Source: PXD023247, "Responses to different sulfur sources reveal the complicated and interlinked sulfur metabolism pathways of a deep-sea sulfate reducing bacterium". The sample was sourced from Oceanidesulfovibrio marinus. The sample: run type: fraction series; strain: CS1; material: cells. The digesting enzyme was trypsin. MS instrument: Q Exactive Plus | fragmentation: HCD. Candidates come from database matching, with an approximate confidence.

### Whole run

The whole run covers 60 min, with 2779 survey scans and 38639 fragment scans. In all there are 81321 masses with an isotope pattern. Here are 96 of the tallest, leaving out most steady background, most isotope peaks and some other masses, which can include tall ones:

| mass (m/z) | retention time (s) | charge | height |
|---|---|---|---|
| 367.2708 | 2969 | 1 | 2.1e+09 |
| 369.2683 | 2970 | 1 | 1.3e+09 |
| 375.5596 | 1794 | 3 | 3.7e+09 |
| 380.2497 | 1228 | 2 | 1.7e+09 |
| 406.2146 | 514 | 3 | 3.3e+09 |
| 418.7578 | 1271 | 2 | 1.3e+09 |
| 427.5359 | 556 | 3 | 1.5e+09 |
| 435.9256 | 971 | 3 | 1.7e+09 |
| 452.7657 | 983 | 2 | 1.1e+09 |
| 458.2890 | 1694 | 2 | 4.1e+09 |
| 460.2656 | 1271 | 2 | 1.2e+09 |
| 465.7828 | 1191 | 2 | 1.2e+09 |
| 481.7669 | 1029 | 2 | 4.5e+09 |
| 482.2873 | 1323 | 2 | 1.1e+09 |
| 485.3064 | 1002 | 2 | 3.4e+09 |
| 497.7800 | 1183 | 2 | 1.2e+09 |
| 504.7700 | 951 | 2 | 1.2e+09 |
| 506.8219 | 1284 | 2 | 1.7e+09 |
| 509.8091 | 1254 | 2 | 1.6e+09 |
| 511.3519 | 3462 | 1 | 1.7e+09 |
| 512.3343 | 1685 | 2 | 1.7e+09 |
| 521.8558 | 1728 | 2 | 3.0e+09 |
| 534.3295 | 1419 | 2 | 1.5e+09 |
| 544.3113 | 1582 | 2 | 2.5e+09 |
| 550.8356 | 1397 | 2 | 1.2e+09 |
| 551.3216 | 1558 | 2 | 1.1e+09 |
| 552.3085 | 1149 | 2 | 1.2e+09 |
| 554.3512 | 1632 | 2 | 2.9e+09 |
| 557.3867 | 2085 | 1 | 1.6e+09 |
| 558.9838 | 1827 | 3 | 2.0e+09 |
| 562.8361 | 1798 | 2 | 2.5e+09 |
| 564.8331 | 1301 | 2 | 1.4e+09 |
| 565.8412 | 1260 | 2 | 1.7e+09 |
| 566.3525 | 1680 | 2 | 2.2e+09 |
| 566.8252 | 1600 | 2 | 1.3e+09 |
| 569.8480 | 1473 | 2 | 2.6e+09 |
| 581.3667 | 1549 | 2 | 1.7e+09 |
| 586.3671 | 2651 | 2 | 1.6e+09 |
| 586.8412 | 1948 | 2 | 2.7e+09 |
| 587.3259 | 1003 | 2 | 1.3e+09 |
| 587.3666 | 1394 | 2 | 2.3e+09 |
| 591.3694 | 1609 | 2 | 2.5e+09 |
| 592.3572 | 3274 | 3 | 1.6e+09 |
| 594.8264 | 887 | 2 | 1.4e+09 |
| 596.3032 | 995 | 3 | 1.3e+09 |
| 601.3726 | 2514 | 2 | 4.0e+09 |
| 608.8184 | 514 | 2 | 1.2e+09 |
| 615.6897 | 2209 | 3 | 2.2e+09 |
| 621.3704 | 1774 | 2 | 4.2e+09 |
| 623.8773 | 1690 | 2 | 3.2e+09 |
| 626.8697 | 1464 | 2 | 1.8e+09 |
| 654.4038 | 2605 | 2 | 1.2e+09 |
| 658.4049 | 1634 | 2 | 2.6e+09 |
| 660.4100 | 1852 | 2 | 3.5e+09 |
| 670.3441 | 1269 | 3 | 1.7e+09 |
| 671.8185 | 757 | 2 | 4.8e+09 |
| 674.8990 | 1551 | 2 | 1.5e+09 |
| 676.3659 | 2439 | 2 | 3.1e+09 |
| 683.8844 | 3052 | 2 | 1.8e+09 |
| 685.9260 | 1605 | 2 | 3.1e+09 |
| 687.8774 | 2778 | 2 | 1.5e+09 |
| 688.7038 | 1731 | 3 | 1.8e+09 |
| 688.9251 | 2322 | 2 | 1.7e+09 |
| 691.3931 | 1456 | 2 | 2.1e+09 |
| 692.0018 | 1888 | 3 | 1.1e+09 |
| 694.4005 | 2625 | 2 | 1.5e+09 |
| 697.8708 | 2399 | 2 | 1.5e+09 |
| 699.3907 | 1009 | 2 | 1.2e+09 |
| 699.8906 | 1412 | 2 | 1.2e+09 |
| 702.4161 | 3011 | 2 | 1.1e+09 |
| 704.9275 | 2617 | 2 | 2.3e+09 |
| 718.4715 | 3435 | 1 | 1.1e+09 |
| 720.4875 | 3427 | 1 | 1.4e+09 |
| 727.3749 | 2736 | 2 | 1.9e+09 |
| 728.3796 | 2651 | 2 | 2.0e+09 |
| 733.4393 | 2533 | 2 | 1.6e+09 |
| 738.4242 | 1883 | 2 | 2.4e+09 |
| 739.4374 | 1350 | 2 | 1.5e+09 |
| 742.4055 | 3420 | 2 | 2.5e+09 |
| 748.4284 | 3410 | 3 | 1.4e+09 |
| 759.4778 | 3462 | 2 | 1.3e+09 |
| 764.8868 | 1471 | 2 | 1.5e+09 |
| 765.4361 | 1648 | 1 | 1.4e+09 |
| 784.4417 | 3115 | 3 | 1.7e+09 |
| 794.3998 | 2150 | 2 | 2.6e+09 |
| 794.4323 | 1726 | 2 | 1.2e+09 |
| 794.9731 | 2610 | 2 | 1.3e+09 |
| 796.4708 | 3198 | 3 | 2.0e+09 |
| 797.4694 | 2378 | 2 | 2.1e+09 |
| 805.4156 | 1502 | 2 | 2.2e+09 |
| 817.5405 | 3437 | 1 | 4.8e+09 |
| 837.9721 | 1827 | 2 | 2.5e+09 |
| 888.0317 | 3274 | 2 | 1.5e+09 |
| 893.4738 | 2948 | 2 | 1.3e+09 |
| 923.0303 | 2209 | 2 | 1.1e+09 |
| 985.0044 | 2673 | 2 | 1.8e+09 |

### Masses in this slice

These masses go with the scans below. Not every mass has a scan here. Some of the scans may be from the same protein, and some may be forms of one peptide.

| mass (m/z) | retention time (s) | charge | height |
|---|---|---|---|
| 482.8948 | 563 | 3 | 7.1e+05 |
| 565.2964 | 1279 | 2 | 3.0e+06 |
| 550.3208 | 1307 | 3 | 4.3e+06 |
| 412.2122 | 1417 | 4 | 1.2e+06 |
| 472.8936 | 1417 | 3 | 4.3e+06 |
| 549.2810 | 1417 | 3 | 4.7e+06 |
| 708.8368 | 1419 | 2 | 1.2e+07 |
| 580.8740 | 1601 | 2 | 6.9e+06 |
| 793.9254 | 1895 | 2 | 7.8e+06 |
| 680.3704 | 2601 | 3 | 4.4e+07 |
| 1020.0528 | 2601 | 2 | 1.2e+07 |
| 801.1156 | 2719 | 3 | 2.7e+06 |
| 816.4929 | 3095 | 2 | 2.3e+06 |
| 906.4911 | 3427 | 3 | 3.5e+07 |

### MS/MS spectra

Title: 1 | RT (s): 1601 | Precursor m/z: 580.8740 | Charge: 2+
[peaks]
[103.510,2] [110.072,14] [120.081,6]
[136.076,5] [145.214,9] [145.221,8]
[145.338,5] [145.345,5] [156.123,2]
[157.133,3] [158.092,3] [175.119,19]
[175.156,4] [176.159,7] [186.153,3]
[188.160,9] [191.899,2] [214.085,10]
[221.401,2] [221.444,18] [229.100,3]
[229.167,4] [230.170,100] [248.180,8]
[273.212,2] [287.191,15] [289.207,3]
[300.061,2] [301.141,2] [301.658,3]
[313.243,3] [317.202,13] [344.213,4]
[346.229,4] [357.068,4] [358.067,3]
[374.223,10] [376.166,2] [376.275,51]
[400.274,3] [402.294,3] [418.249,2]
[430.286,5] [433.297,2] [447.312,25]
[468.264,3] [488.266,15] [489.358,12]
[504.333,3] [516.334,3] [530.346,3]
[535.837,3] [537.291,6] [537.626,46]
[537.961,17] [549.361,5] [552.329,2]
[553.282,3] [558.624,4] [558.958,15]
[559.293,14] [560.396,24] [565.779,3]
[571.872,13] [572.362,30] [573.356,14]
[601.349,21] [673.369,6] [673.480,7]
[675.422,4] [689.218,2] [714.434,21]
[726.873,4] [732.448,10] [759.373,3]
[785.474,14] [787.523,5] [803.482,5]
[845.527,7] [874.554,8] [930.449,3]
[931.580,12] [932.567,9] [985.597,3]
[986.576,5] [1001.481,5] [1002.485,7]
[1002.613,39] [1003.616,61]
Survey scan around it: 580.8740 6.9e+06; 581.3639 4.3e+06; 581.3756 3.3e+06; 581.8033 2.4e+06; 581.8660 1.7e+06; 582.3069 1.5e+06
Hits: {"[TMT6plex]-GSNILAK[TMT6plex]": 0.99}
Annotated peaks: [(230.170, "whole tag"), (287.191, "b1"), (346.229, "a2"), (374.223, "b2"), (376.275, "y1"), (430.286, "y2-NH3"), (447.312, "y2"), (488.266, "b3"), (560.396, "y3"), (571.872, "precursor-H2O^2+"), (572.362, "precursor-NH3^2+"), (573.356, "a4"), (601.349, "b4"), (673.480, "y4"), (714.434, "b5"), (785.474, "b6"), (787.523, "y5"), (874.554, "y6")]
Probable second peptide in the scan: [TMT6plex]-SLGGEIK[TMT6plex] [z=2] - y2 489.358, b5 673.369, y4 675.422, y5 732.448, y6 845.527

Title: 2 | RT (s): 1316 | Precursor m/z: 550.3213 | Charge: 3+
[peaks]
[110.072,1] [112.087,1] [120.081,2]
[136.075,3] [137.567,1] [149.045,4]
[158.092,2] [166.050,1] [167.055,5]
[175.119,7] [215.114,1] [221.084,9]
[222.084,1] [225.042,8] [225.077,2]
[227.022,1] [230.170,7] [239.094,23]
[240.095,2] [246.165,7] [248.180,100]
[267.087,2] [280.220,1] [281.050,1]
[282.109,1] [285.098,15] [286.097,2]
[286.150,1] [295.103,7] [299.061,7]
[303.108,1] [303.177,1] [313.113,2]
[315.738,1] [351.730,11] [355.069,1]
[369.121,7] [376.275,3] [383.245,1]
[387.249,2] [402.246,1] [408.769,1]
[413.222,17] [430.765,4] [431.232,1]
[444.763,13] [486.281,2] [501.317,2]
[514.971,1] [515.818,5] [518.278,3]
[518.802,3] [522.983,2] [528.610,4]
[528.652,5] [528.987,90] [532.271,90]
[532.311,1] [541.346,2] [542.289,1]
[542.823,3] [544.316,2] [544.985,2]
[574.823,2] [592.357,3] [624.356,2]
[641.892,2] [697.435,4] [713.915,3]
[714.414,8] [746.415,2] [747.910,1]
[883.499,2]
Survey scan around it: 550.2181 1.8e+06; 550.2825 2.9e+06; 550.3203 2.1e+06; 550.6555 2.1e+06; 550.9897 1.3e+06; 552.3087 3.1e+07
Hits: {"[TMT6plex]-K[TMT6plex]DADM[Oxidation]IVVAGR": 0.90}
Annotated peaks: [(112.087, "Imm-R-NH3"), (158.092, "y1-NH3"), (175.119, "y1"), (215.114, "y2-NH3"), (230.170, "whole tag"), (286.150, "y3-NH3"), (303.177, "y3"), (351.730, "b2^2+"), (387.249, "b3^2+"), (402.246, "y4"), (444.763, "b4^2+"), (501.317, "y5"), (518.278, "b5^2+"), (528.987, "precursor-CH4SO^3+"), (544.316, "precursor-H2O^3+"), (574.823, "b6^2+"), (624.356, "b7^2+"), (697.435, "y7-CH4SO"), (883.499, "y9-CH4SO")]

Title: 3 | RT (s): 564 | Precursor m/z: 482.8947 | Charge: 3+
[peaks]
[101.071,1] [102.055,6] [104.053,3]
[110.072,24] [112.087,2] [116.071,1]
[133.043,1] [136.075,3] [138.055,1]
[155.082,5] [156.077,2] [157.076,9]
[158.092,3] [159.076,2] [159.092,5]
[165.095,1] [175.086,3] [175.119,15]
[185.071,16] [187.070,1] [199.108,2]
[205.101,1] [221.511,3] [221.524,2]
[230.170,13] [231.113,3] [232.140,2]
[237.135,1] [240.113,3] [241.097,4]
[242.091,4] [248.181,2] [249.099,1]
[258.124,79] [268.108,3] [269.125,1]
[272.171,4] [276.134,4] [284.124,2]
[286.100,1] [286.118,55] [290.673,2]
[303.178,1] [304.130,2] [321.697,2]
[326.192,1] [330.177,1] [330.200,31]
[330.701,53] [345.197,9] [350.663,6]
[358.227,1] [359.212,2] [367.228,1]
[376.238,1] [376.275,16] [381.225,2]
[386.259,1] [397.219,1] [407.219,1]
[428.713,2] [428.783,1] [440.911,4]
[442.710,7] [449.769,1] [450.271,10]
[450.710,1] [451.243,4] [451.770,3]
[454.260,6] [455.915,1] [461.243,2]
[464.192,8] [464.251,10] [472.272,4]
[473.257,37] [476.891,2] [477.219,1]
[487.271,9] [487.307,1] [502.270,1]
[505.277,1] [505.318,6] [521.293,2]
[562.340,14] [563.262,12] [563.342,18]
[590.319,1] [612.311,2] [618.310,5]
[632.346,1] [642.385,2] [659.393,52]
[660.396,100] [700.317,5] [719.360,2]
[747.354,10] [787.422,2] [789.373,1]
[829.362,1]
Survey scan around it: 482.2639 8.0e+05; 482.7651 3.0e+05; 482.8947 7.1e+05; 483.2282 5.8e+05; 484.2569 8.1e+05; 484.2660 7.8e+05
Hits: {"[TMT6plex]-EQMEHVC[Carbamidomethyl]ER": 0.90}
Annotated peaks: [(101.071, "Imm-Q"), (102.055, "Imm-E"), (104.053, "Imm-M"), (110.072, "Imm-H"), (112.087, "Imm-R-NH3"), (133.043, "Imm-C(cam)"), (158.092, "y1-NH3"), (175.119, "y1"), (230.170, "whole tag"), (350.663, "y5^2+"), (359.212, "b1"), (442.710, "b5^2+"), (464.192, "y3"), (476.891, "precursor-H2O^3+"), (477.219, "precursor-NH3^3+"), (487.271, "b2"), (563.262, "y4"), (590.319, "a3"), (618.310, "b3"), (700.317, "y5"), (719.360, "a4"), (747.354, "b4"), (829.362, "y6")]

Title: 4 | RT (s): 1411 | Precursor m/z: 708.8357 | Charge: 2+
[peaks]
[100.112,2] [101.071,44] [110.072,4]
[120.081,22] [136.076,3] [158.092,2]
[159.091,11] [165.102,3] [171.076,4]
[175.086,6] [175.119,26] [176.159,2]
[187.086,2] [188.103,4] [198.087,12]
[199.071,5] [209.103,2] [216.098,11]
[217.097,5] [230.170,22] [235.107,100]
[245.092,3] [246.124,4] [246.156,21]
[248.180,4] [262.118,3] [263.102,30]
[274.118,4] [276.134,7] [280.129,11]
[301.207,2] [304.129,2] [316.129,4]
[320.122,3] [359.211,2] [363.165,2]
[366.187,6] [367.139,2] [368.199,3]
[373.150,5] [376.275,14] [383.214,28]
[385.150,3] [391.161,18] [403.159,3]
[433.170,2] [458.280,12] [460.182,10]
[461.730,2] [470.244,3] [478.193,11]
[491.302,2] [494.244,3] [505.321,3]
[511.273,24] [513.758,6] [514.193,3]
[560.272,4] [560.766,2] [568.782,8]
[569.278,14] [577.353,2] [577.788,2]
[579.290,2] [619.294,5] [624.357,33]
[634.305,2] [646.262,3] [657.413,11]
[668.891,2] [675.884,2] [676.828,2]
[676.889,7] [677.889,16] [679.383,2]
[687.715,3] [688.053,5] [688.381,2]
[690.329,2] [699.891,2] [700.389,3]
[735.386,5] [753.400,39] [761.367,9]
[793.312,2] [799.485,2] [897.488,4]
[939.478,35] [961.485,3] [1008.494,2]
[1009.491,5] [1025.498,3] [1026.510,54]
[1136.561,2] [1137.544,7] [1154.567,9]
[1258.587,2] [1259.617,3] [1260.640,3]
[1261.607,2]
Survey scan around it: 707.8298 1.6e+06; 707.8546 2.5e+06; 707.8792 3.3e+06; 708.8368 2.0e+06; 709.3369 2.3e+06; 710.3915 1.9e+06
Hits: {"DFQSWELQHAR": 0.99}
Annotated peaks: [(101.071, "Imm-Q"), (110.072, "Imm-H"), (120.081, "Imm-F"), (158.092, "y1-NH3"), (159.091, "Imm-W"), (175.119, "y1"), (188.103, "int(QS-CO)"), (198.087, "int(QS-H2O)"), (209.103, "int(HA)"), (216.098, "int(QS)"), (235.107, "a2"), (245.092, "b2-H2O"), (246.124, "int(SW-CO)"), (246.156, "y2"), (263.102, "b2"), (274.118, "int(SW)"), (276.134, "int(FQ)"), (316.129, "int(WE)"), (363.165, "a3"), (366.187, "y3-NH3"), (368.199, "y6-H2O^2+"), (373.150, "b3-H2O"), (383.214, "y3"), (385.150, "int(SWE-H2O)"), (391.161, "b3"), (403.159, "int(SWE)"), (460.182, "b4-H2O"), (461.730, "y7-NH3^2+"), (470.244, "y7^2+"), (478.193, "b4"), (494.244, "y4-NH3"), (511.273, "y4"), (513.758, "y8^2+"), (568.782, "y9-H2O^2+"), (569.278, "y9-NH3^2+"), (577.788, "y9^2+"), (624.357, "y5"), (646.262, "b5-H2O"), (735.386, "y6-H2O"), (753.400, "y6"), (793.312, "b6"), (939.478, "y7"), (1008.494, "y8-H2O"), (1009.491, "y8-NH3"), (1026.510, "y8"), (1136.561, "y9-H2O"), (1137.544, "y9-NH3"), (1154.567, "y9")]

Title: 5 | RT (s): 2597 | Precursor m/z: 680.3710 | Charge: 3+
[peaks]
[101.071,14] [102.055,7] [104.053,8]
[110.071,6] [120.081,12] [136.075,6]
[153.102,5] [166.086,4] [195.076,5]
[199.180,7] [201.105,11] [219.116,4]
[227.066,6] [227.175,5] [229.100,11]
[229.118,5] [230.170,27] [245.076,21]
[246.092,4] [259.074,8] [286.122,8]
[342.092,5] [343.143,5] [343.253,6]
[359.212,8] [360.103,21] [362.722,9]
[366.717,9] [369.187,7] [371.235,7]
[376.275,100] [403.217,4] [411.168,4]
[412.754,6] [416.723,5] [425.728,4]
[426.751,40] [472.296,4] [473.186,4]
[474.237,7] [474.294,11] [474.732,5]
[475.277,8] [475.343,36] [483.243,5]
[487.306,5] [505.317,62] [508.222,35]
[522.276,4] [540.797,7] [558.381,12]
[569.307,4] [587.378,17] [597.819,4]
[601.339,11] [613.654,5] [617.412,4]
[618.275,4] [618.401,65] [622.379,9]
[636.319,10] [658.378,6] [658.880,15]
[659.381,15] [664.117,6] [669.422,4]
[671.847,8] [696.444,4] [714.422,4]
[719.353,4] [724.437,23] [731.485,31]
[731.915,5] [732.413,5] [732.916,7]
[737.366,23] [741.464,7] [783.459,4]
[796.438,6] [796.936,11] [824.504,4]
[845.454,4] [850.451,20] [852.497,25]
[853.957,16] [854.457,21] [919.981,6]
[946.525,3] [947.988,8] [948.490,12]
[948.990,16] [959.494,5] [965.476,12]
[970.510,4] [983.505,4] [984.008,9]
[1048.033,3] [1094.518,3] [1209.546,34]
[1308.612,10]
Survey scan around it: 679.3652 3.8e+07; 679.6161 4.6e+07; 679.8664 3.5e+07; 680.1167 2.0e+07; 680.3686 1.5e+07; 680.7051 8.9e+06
Hits: {"[TMT6plex]-EYNTLDEDVILEK[TMT6plex]": 0.99}
Annotated peaks: [(102.055, "Imm-E"), (136.075, "Imm-Y"), (230.170, "whole tag"), (342.092, "int(DED-H2O)"), (359.212, "b1"), (360.103, "int(DED)"), (376.275, "y1"), (473.186, "int(LDED)"), (487.306, "y2-H2O"), (505.317, "y2"), (522.276, "b2"), (618.401, "y3"), (636.319, "b3"), (719.353, "b4-H2O"), (731.485, "y4"), (737.366, "b4"), (850.451, "b5"), (965.476, "b6"), (1094.518, "b7"), (1209.546, "b8"), (1308.612, "b9")]

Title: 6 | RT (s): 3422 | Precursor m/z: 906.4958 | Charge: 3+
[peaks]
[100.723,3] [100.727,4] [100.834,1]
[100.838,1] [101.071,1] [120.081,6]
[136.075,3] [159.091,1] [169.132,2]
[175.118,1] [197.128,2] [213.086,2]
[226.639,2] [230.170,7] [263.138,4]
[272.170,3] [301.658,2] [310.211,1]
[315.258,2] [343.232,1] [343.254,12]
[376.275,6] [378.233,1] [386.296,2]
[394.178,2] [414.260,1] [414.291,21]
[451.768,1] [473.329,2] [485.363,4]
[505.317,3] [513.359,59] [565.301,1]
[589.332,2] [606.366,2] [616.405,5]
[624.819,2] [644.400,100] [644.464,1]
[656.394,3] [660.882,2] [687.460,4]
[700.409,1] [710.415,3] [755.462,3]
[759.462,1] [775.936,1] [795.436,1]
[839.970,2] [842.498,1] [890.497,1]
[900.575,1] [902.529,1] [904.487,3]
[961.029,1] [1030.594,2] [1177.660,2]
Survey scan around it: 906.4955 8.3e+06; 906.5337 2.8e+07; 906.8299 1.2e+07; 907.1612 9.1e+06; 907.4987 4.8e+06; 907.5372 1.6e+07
Hits: {"[TMT6plex]-NIAQVFQFPVLYDTM[Oxidation]TVEK[TMT6plex]": 0.90}
Annotated peaks: [(101.071, "Imm-Q"), (120.081, "Imm-F"), (136.075, "Imm-Y"), (230.170, "whole tag"), (376.275, "y1"), (505.317, "y2"), (656.394, "b4"), (755.462, "b5"), (902.529, "b6"), (1030.594, "b7"), (1177.660, "b8")]

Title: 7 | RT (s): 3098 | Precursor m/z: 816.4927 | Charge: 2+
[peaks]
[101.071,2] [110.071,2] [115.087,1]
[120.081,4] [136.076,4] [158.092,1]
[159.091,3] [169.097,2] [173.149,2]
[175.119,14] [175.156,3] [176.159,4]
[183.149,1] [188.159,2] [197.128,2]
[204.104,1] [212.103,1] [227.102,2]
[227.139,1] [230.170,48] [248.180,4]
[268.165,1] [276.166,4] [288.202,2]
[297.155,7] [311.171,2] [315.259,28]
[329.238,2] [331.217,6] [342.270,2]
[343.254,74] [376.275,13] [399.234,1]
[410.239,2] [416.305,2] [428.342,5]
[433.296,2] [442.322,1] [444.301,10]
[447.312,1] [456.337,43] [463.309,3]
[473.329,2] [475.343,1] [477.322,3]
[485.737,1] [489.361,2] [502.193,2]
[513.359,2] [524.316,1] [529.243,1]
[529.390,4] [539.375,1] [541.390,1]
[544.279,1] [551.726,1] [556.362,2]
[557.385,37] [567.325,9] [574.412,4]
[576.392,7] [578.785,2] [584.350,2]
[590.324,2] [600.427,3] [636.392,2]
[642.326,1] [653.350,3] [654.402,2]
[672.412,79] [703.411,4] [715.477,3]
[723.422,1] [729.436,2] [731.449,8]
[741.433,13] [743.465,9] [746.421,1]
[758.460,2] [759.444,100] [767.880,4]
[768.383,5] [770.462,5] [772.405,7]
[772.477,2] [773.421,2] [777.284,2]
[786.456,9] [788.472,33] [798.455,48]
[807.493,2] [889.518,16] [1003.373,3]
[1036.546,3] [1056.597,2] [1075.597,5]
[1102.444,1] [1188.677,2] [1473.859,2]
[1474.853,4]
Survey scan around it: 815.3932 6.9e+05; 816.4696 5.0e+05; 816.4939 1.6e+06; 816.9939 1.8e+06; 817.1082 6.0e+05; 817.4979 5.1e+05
Hits: {"[TMT6plex]-TILWPTDLSK[TMT6plex]": 0.90, "[TMT6plex]-TILWTPDLSK[TMT6plex]": 0.10}
These differ by one swap of neighbours.
Annotated peaks for the first candidate: [(159.091, "Imm-W"), (230.170, "whole tag"), (331.217, "b1"), (376.275, "y1"), (416.305, "a2"), (444.301, "b2"), (463.309, "y2"), (529.390, "a3"), (539.375, "b3-H2O"), (557.385, "b3"), (576.392, "y3"), (743.465, "b4"), (807.493, "precursor-H2O^2+"), (889.518, "y6"), (1056.597, "b7"), (1075.597, "y7"), (1188.677, "y8")]

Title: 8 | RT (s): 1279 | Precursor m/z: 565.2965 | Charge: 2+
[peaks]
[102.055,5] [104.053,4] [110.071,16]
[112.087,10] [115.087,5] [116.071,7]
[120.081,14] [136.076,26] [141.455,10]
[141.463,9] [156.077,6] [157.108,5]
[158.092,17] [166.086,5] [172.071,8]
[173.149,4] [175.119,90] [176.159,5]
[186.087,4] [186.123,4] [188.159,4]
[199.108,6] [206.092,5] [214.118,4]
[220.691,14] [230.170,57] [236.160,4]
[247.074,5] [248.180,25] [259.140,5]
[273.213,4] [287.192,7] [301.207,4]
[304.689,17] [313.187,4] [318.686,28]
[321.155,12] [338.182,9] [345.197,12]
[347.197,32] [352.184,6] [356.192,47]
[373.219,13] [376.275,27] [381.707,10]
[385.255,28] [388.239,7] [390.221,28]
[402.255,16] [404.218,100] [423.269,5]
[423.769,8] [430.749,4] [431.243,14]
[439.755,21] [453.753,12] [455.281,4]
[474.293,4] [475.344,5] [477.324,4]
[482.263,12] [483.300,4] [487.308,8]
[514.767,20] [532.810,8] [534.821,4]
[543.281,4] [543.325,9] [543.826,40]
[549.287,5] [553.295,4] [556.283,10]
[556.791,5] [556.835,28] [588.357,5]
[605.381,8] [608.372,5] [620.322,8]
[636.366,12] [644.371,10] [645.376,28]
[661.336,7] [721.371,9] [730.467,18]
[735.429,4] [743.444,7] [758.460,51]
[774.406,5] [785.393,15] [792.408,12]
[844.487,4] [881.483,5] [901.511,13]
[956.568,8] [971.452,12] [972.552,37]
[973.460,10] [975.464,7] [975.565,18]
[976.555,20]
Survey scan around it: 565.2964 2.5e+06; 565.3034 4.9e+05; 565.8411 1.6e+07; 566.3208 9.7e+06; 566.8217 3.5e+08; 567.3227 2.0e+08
Hits: {"[TMT6plex]-DGFATAYR": 0.98}
Annotated peaks: [(112.087, "Imm-R-NH3"), (120.081, "Imm-F"), (136.076, "Imm-Y"), (157.108, "y1-H2O"), (158.092, "y1-NH3"), (175.119, "y1"), (230.170, "whole tag"), (321.155, "y2-NH3"), (338.182, "y2"), (345.197, "b1"), (549.287, "b3"), (620.322, "b4"), (721.371, "b5"), (785.393, "y7"), (792.408, "b6")]
Probable second peptide in the scan: [TMT6plex]-GTVTGLPTR [z=2] - y3 373.219, b2 388.239, b3 487.308, y5 543.325, b4 588.357, y6 644.371, b5 645.376, y7 743.444, b6 758.460, y8 844.487

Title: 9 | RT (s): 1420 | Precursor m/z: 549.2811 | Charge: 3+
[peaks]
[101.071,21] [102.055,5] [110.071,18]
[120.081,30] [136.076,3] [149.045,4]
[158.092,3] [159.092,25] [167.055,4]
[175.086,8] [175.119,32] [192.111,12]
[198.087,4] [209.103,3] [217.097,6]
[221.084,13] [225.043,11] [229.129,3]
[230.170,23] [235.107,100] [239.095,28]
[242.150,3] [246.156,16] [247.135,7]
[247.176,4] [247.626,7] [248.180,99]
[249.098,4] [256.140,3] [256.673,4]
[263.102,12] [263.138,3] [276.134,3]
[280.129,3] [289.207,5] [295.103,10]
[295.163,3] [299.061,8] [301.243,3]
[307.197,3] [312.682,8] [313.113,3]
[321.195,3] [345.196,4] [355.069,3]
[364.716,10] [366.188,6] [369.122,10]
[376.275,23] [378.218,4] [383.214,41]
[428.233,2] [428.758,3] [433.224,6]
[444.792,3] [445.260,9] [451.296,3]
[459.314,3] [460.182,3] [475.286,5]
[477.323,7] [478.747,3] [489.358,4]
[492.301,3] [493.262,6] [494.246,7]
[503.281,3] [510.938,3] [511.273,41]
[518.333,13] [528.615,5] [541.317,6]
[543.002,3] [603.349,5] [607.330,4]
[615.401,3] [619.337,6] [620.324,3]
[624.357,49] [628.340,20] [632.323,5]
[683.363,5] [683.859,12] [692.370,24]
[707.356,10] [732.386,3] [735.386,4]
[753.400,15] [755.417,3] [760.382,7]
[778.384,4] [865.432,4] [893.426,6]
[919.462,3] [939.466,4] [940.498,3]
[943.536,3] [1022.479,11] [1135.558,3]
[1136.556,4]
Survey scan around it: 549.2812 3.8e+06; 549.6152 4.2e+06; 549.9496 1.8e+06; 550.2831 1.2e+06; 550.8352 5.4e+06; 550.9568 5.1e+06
Against scan 4, the neutral mass is about 229.16 Da heavier. The peaks in common include scan 4's y1, y2, y3, y4, y5 and y6. Moved by the same mass: scan 4's b3 to 620.324, b4 to 707.356, b6 to 1022.479.
Hits: {"[TMT6plex]-DFQSWELQHAR": 0.99}
Annotated peaks: [(101.071, "Imm-Q"), (102.055, "Imm-E"), (110.071, "Imm-H"), (120.081, "Imm-F"), (158.092, "y1-NH3"), (159.092, "Imm-W"), (175.119, "y1"), (192.111, "y3^2+"), (229.129, "y2-NH3"), (230.170, "whole tag"), (246.156, "y2"), (247.626, "y4-NH3^2+"), (256.140, "y4^2+"), (312.682, "y5^2+"), (345.196, "b1"), (366.188, "y3-NH3"), (383.214, "y3"), (493.262, "y4-H2O"), (494.246, "y4-NH3"), (511.273, "y4"), (607.330, "y5-NH3"), (620.324, "b3"), (624.357, "y5"), (707.356, "b4"), (735.386, "y6-H2O"), (753.400, "y6"), (893.426, "b5"), (1022.479, "b6"), (1135.558, "b7"), (1136.556, "y9-H2O")]

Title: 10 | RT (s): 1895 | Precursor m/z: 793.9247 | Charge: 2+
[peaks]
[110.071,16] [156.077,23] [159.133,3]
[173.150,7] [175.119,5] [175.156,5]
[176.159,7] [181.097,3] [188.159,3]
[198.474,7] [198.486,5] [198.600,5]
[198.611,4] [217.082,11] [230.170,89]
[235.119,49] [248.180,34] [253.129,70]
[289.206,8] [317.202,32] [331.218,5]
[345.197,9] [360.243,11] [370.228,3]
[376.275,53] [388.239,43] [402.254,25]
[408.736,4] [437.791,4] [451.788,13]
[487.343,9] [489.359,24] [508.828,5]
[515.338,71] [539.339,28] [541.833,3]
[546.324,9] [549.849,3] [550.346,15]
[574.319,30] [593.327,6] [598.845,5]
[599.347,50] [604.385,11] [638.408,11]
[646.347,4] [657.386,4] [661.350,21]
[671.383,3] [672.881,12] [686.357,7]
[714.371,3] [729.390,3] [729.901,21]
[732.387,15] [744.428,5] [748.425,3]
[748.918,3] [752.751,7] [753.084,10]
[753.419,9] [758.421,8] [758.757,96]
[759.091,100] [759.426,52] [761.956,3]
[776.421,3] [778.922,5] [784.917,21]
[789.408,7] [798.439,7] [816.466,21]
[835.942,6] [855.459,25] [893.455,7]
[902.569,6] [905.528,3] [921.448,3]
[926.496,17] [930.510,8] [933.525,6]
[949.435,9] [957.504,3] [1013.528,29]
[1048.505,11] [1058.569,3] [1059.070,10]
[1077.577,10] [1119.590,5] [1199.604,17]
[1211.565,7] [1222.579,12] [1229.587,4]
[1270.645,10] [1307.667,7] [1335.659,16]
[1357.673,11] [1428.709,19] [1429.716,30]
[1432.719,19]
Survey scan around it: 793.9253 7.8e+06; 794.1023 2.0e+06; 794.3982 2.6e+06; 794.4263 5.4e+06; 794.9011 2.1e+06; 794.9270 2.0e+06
Hits: {"[TMT6plex]-SAWSAGC[Carbamidomethyl]VYK[TMT6plex]": 0.99}
Annotated peaks: [(230.170, "whole tag"), (289.206, "a1"), (317.202, "b1"), (360.243, "a2"), (370.228, "b2-H2O"), (376.275, "y1"), (388.239, "b2"), (539.339, "y2"), (546.324, "a3"), (574.319, "b3"), (638.408, "y3"), (661.350, "b4"), (714.371, "b5-H2O"), (732.387, "b5"), (784.917, "precursor-H2O^2+"), (789.408, "b6"), (798.439, "y4"), (855.459, "y5"), (921.448, "a7"), (926.496, "y6"), (949.435, "b7"), (1013.528, "y7"), (1048.505, "b8"), (1199.604, "y8"), (1211.565, "b9"), (1270.645, "y9")]

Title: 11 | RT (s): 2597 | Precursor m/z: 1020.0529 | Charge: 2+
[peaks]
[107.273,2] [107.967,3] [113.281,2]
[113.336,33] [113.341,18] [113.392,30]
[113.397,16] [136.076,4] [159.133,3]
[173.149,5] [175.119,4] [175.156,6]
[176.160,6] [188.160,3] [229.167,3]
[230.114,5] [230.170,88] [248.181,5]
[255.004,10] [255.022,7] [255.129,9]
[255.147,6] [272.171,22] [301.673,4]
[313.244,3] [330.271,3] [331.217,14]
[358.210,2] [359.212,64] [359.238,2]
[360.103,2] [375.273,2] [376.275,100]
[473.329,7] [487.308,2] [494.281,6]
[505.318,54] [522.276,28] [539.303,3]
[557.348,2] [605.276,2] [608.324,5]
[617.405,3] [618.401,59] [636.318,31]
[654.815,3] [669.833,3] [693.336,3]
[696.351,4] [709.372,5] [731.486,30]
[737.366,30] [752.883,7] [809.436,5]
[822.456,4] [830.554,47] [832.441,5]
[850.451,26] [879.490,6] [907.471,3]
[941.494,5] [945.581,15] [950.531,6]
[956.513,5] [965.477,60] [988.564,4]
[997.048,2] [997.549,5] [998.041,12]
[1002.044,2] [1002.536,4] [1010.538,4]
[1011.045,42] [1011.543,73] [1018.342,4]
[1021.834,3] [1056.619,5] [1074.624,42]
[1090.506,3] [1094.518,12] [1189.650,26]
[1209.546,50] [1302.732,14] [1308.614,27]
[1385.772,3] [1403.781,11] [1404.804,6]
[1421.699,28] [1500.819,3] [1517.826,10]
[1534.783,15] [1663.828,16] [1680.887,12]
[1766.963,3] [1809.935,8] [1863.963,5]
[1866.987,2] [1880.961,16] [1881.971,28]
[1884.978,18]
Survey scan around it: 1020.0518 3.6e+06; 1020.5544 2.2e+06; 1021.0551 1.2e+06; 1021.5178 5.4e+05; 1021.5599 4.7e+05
Same neutral mass as scan 5, at another charge and at about the same time. Shared peaks include that scan's b6, b7, b8, b9, y1, y2, y3 and y4.
Hits: {"[TMT6plex]-EYNTLDEDVILEK[TMT6plex]": 0.99}
Annotated peaks: [(136.076, "Imm-Y"), (230.170, "whole tag"), (331.217, "a1"), (359.212, "b1"), (360.103, "int(DED)"), (376.275, "y1"), (487.308, "y2-H2O"), (494.281, "a2"), (505.318, "y2"), (522.276, "b2"), (608.324, "a3"), (618.401, "y3"), (636.318, "b3"), (709.372, "a4"), (731.486, "y4"), (737.366, "b4"), (822.456, "a5"), (830.554, "y5"), (832.441, "b5-H2O"), (850.451, "b5"), (945.581, "y6"), (965.477, "b6"), (1011.045, "precursor-H2O^2+"), (1011.543, "precursor-NH3^2+"), (1056.619, "y7-H2O"), (1074.624, "y7"), (1094.518, "b7"), (1189.650, "y8"), (1209.546, "b8"), (1302.732, "y9"), (1308.614, "b9"), (1385.772, "y10-H2O"), (1403.781, "y10"), (1421.699, "b10"), (1517.826, "y11"), (1534.783, "b11"), (1663.828, "b12"), (1680.887, "y12")]

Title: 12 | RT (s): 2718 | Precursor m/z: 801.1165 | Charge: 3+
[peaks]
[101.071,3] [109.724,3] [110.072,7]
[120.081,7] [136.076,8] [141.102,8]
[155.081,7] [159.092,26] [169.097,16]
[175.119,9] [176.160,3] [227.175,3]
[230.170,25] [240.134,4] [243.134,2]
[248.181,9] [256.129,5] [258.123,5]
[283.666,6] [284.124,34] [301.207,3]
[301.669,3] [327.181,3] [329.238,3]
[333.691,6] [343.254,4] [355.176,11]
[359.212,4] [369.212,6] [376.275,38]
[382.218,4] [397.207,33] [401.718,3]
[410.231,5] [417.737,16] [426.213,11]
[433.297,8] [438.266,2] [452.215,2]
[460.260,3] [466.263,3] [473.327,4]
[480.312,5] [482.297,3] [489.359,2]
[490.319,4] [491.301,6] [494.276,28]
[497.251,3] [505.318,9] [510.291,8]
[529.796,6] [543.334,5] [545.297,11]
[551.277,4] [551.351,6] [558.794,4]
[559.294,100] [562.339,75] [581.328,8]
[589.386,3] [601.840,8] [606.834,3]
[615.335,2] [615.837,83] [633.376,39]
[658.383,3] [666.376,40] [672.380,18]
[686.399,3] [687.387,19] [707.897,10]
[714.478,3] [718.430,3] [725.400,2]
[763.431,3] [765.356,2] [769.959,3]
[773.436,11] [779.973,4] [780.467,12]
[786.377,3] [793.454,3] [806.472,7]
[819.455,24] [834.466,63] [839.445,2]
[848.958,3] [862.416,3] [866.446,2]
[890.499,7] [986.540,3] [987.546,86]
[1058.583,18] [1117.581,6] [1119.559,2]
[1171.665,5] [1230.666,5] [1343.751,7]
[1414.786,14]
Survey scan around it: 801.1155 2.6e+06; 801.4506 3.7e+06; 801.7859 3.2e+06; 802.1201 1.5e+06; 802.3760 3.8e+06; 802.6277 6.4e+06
Hits: {"[TMT6plex]-LHADPAPGELLAPAWAGEK[TMT6plex]": 0.99}
Annotated peaks: [(110.072, "Imm-H"), (141.102, "int(PA-CO)"), (155.081, "int(PG)"), (159.092, "Imm-W"), (169.097, "int(PA)"), (227.175, "int(LL)"), (230.170, "whole tag"), (240.134, "int(APA)"), (243.134, "int(EL)"), (258.123, "int(AW)"), (284.124, "int(ADP)"), (333.691, "b4^2+"), (343.254, "b1"), (355.176, "int(PAW)"), (376.275, "y1"), (382.218, "b5^2+"), (397.207, "int(PGEL)"), (401.718, "y5-NH3^2+"), (410.231, "y5^2+"), (417.737, "b6^2+"), (426.213, "int(APAW)"), (452.215, "int(PAPGE)"), (466.263, "b7^2+"), (480.312, "b2"), (494.276, "y7^2+"), (505.318, "y2"), (510.291, "int(PGELL)"), (529.796, "y8^2+"), (551.351, "b3"), (559.294, "b9^2+"), (562.339, "y3"), (581.328, "int(PGELLA)"), (606.834, "b10-H2O^2+"), (615.837, "b10^2+"), (633.376, "y4"), (666.376, "b4"), (672.380, "b11^2+"), (707.897, "b12^2+"), (763.431, "b5"), (806.472, "a6"), (819.455, "y5"), (834.466, "b6"), (890.499, "y6"), (987.546, "y7"), (1058.583, "y8"), (1117.581, "b9"), (1171.665, "y9"), (1230.666, "b10"), (1343.751, "b11"), (1414.786, "b12")]

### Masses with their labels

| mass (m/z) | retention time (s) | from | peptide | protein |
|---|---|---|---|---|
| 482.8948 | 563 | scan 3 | [TMT6plex]-EQMEHVC[Carbamidomethyl]ER | Universal stress protein (A0A6P1ZDY6) |
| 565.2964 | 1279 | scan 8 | [TMT6plex]-DGFATAYR | murB |
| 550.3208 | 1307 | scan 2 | [TMT6plex]-K[TMT6plex]DADM[Oxidation]IVVAGR | Universal stress protein (A0A6P1ZDY6) |
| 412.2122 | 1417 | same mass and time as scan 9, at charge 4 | [TMT6plex]-DFQSWELQHAR | Universal stress protein (A0A6P1ZDY6) |
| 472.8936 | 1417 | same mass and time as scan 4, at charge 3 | DFQSWELQHAR | Universal stress protein (A0A6P1ZDY6) |
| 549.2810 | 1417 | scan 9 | [TMT6plex]-DFQSWELQHAR | Universal stress protein (A0A6P1ZDY6) |
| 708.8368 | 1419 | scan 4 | DFQSWELQHAR | Universal stress protein (A0A6P1ZDY6) |
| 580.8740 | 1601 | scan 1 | [TMT6plex]-GSNILAK[TMT6plex] | murB |
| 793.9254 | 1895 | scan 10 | [TMT6plex]-SAWSAGC[Carbamidomethyl]VYK[TMT6plex] | murB |
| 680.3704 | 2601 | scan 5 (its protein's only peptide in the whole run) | [TMT6plex]-EYNTLDEDVILEK[TMT6plex] | NADH-quinone oxidoreductase subunit J (A0A6P1ZH47) (rests on one peptide) |
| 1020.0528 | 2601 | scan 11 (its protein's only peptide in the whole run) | [TMT6plex]-EYNTLDEDVILEK[TMT6plex] | NADH-quinone oxidoreductase subunit J (A0A6P1ZH47) (rests on one peptide) |
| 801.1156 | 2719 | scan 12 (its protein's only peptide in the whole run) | [TMT6plex]-LHADPAPGELLAPAWAGEK[TMT6plex] | TIGR01212 family radical SAM protein (A0ABX6NH42) (rests on one peptide) |
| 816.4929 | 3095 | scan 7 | [TMT6plex]-TILWPTDLSK[TMT6plex] | Universal stress protein (A0A6P1ZDY6) |
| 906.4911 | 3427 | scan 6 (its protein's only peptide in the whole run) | [TMT6plex]-NIAQVFQFPVLYDTM[Oxidation]TVEK[TMT6plex] | ABC transporter ATP-binding protein (A0A6P1ZE91) (rests on one peptide) |

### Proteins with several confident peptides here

- Scans 1, 8 and 10: 3 peptides of UDP-N-acetylenolpyruvoylglucosamine reductase (murB, A0ABX6NE71). These scans cover residues 55-61, 161-168 and 214-223 of its 298 residues.
- Scans 2, 3, 4, 7 and 9: 4 peptides of Universal stress protein (DQK91_15740, A0A6P1ZDY6). These scans cover residues 5-14, 61-80 and 108-118 of its 155 residues.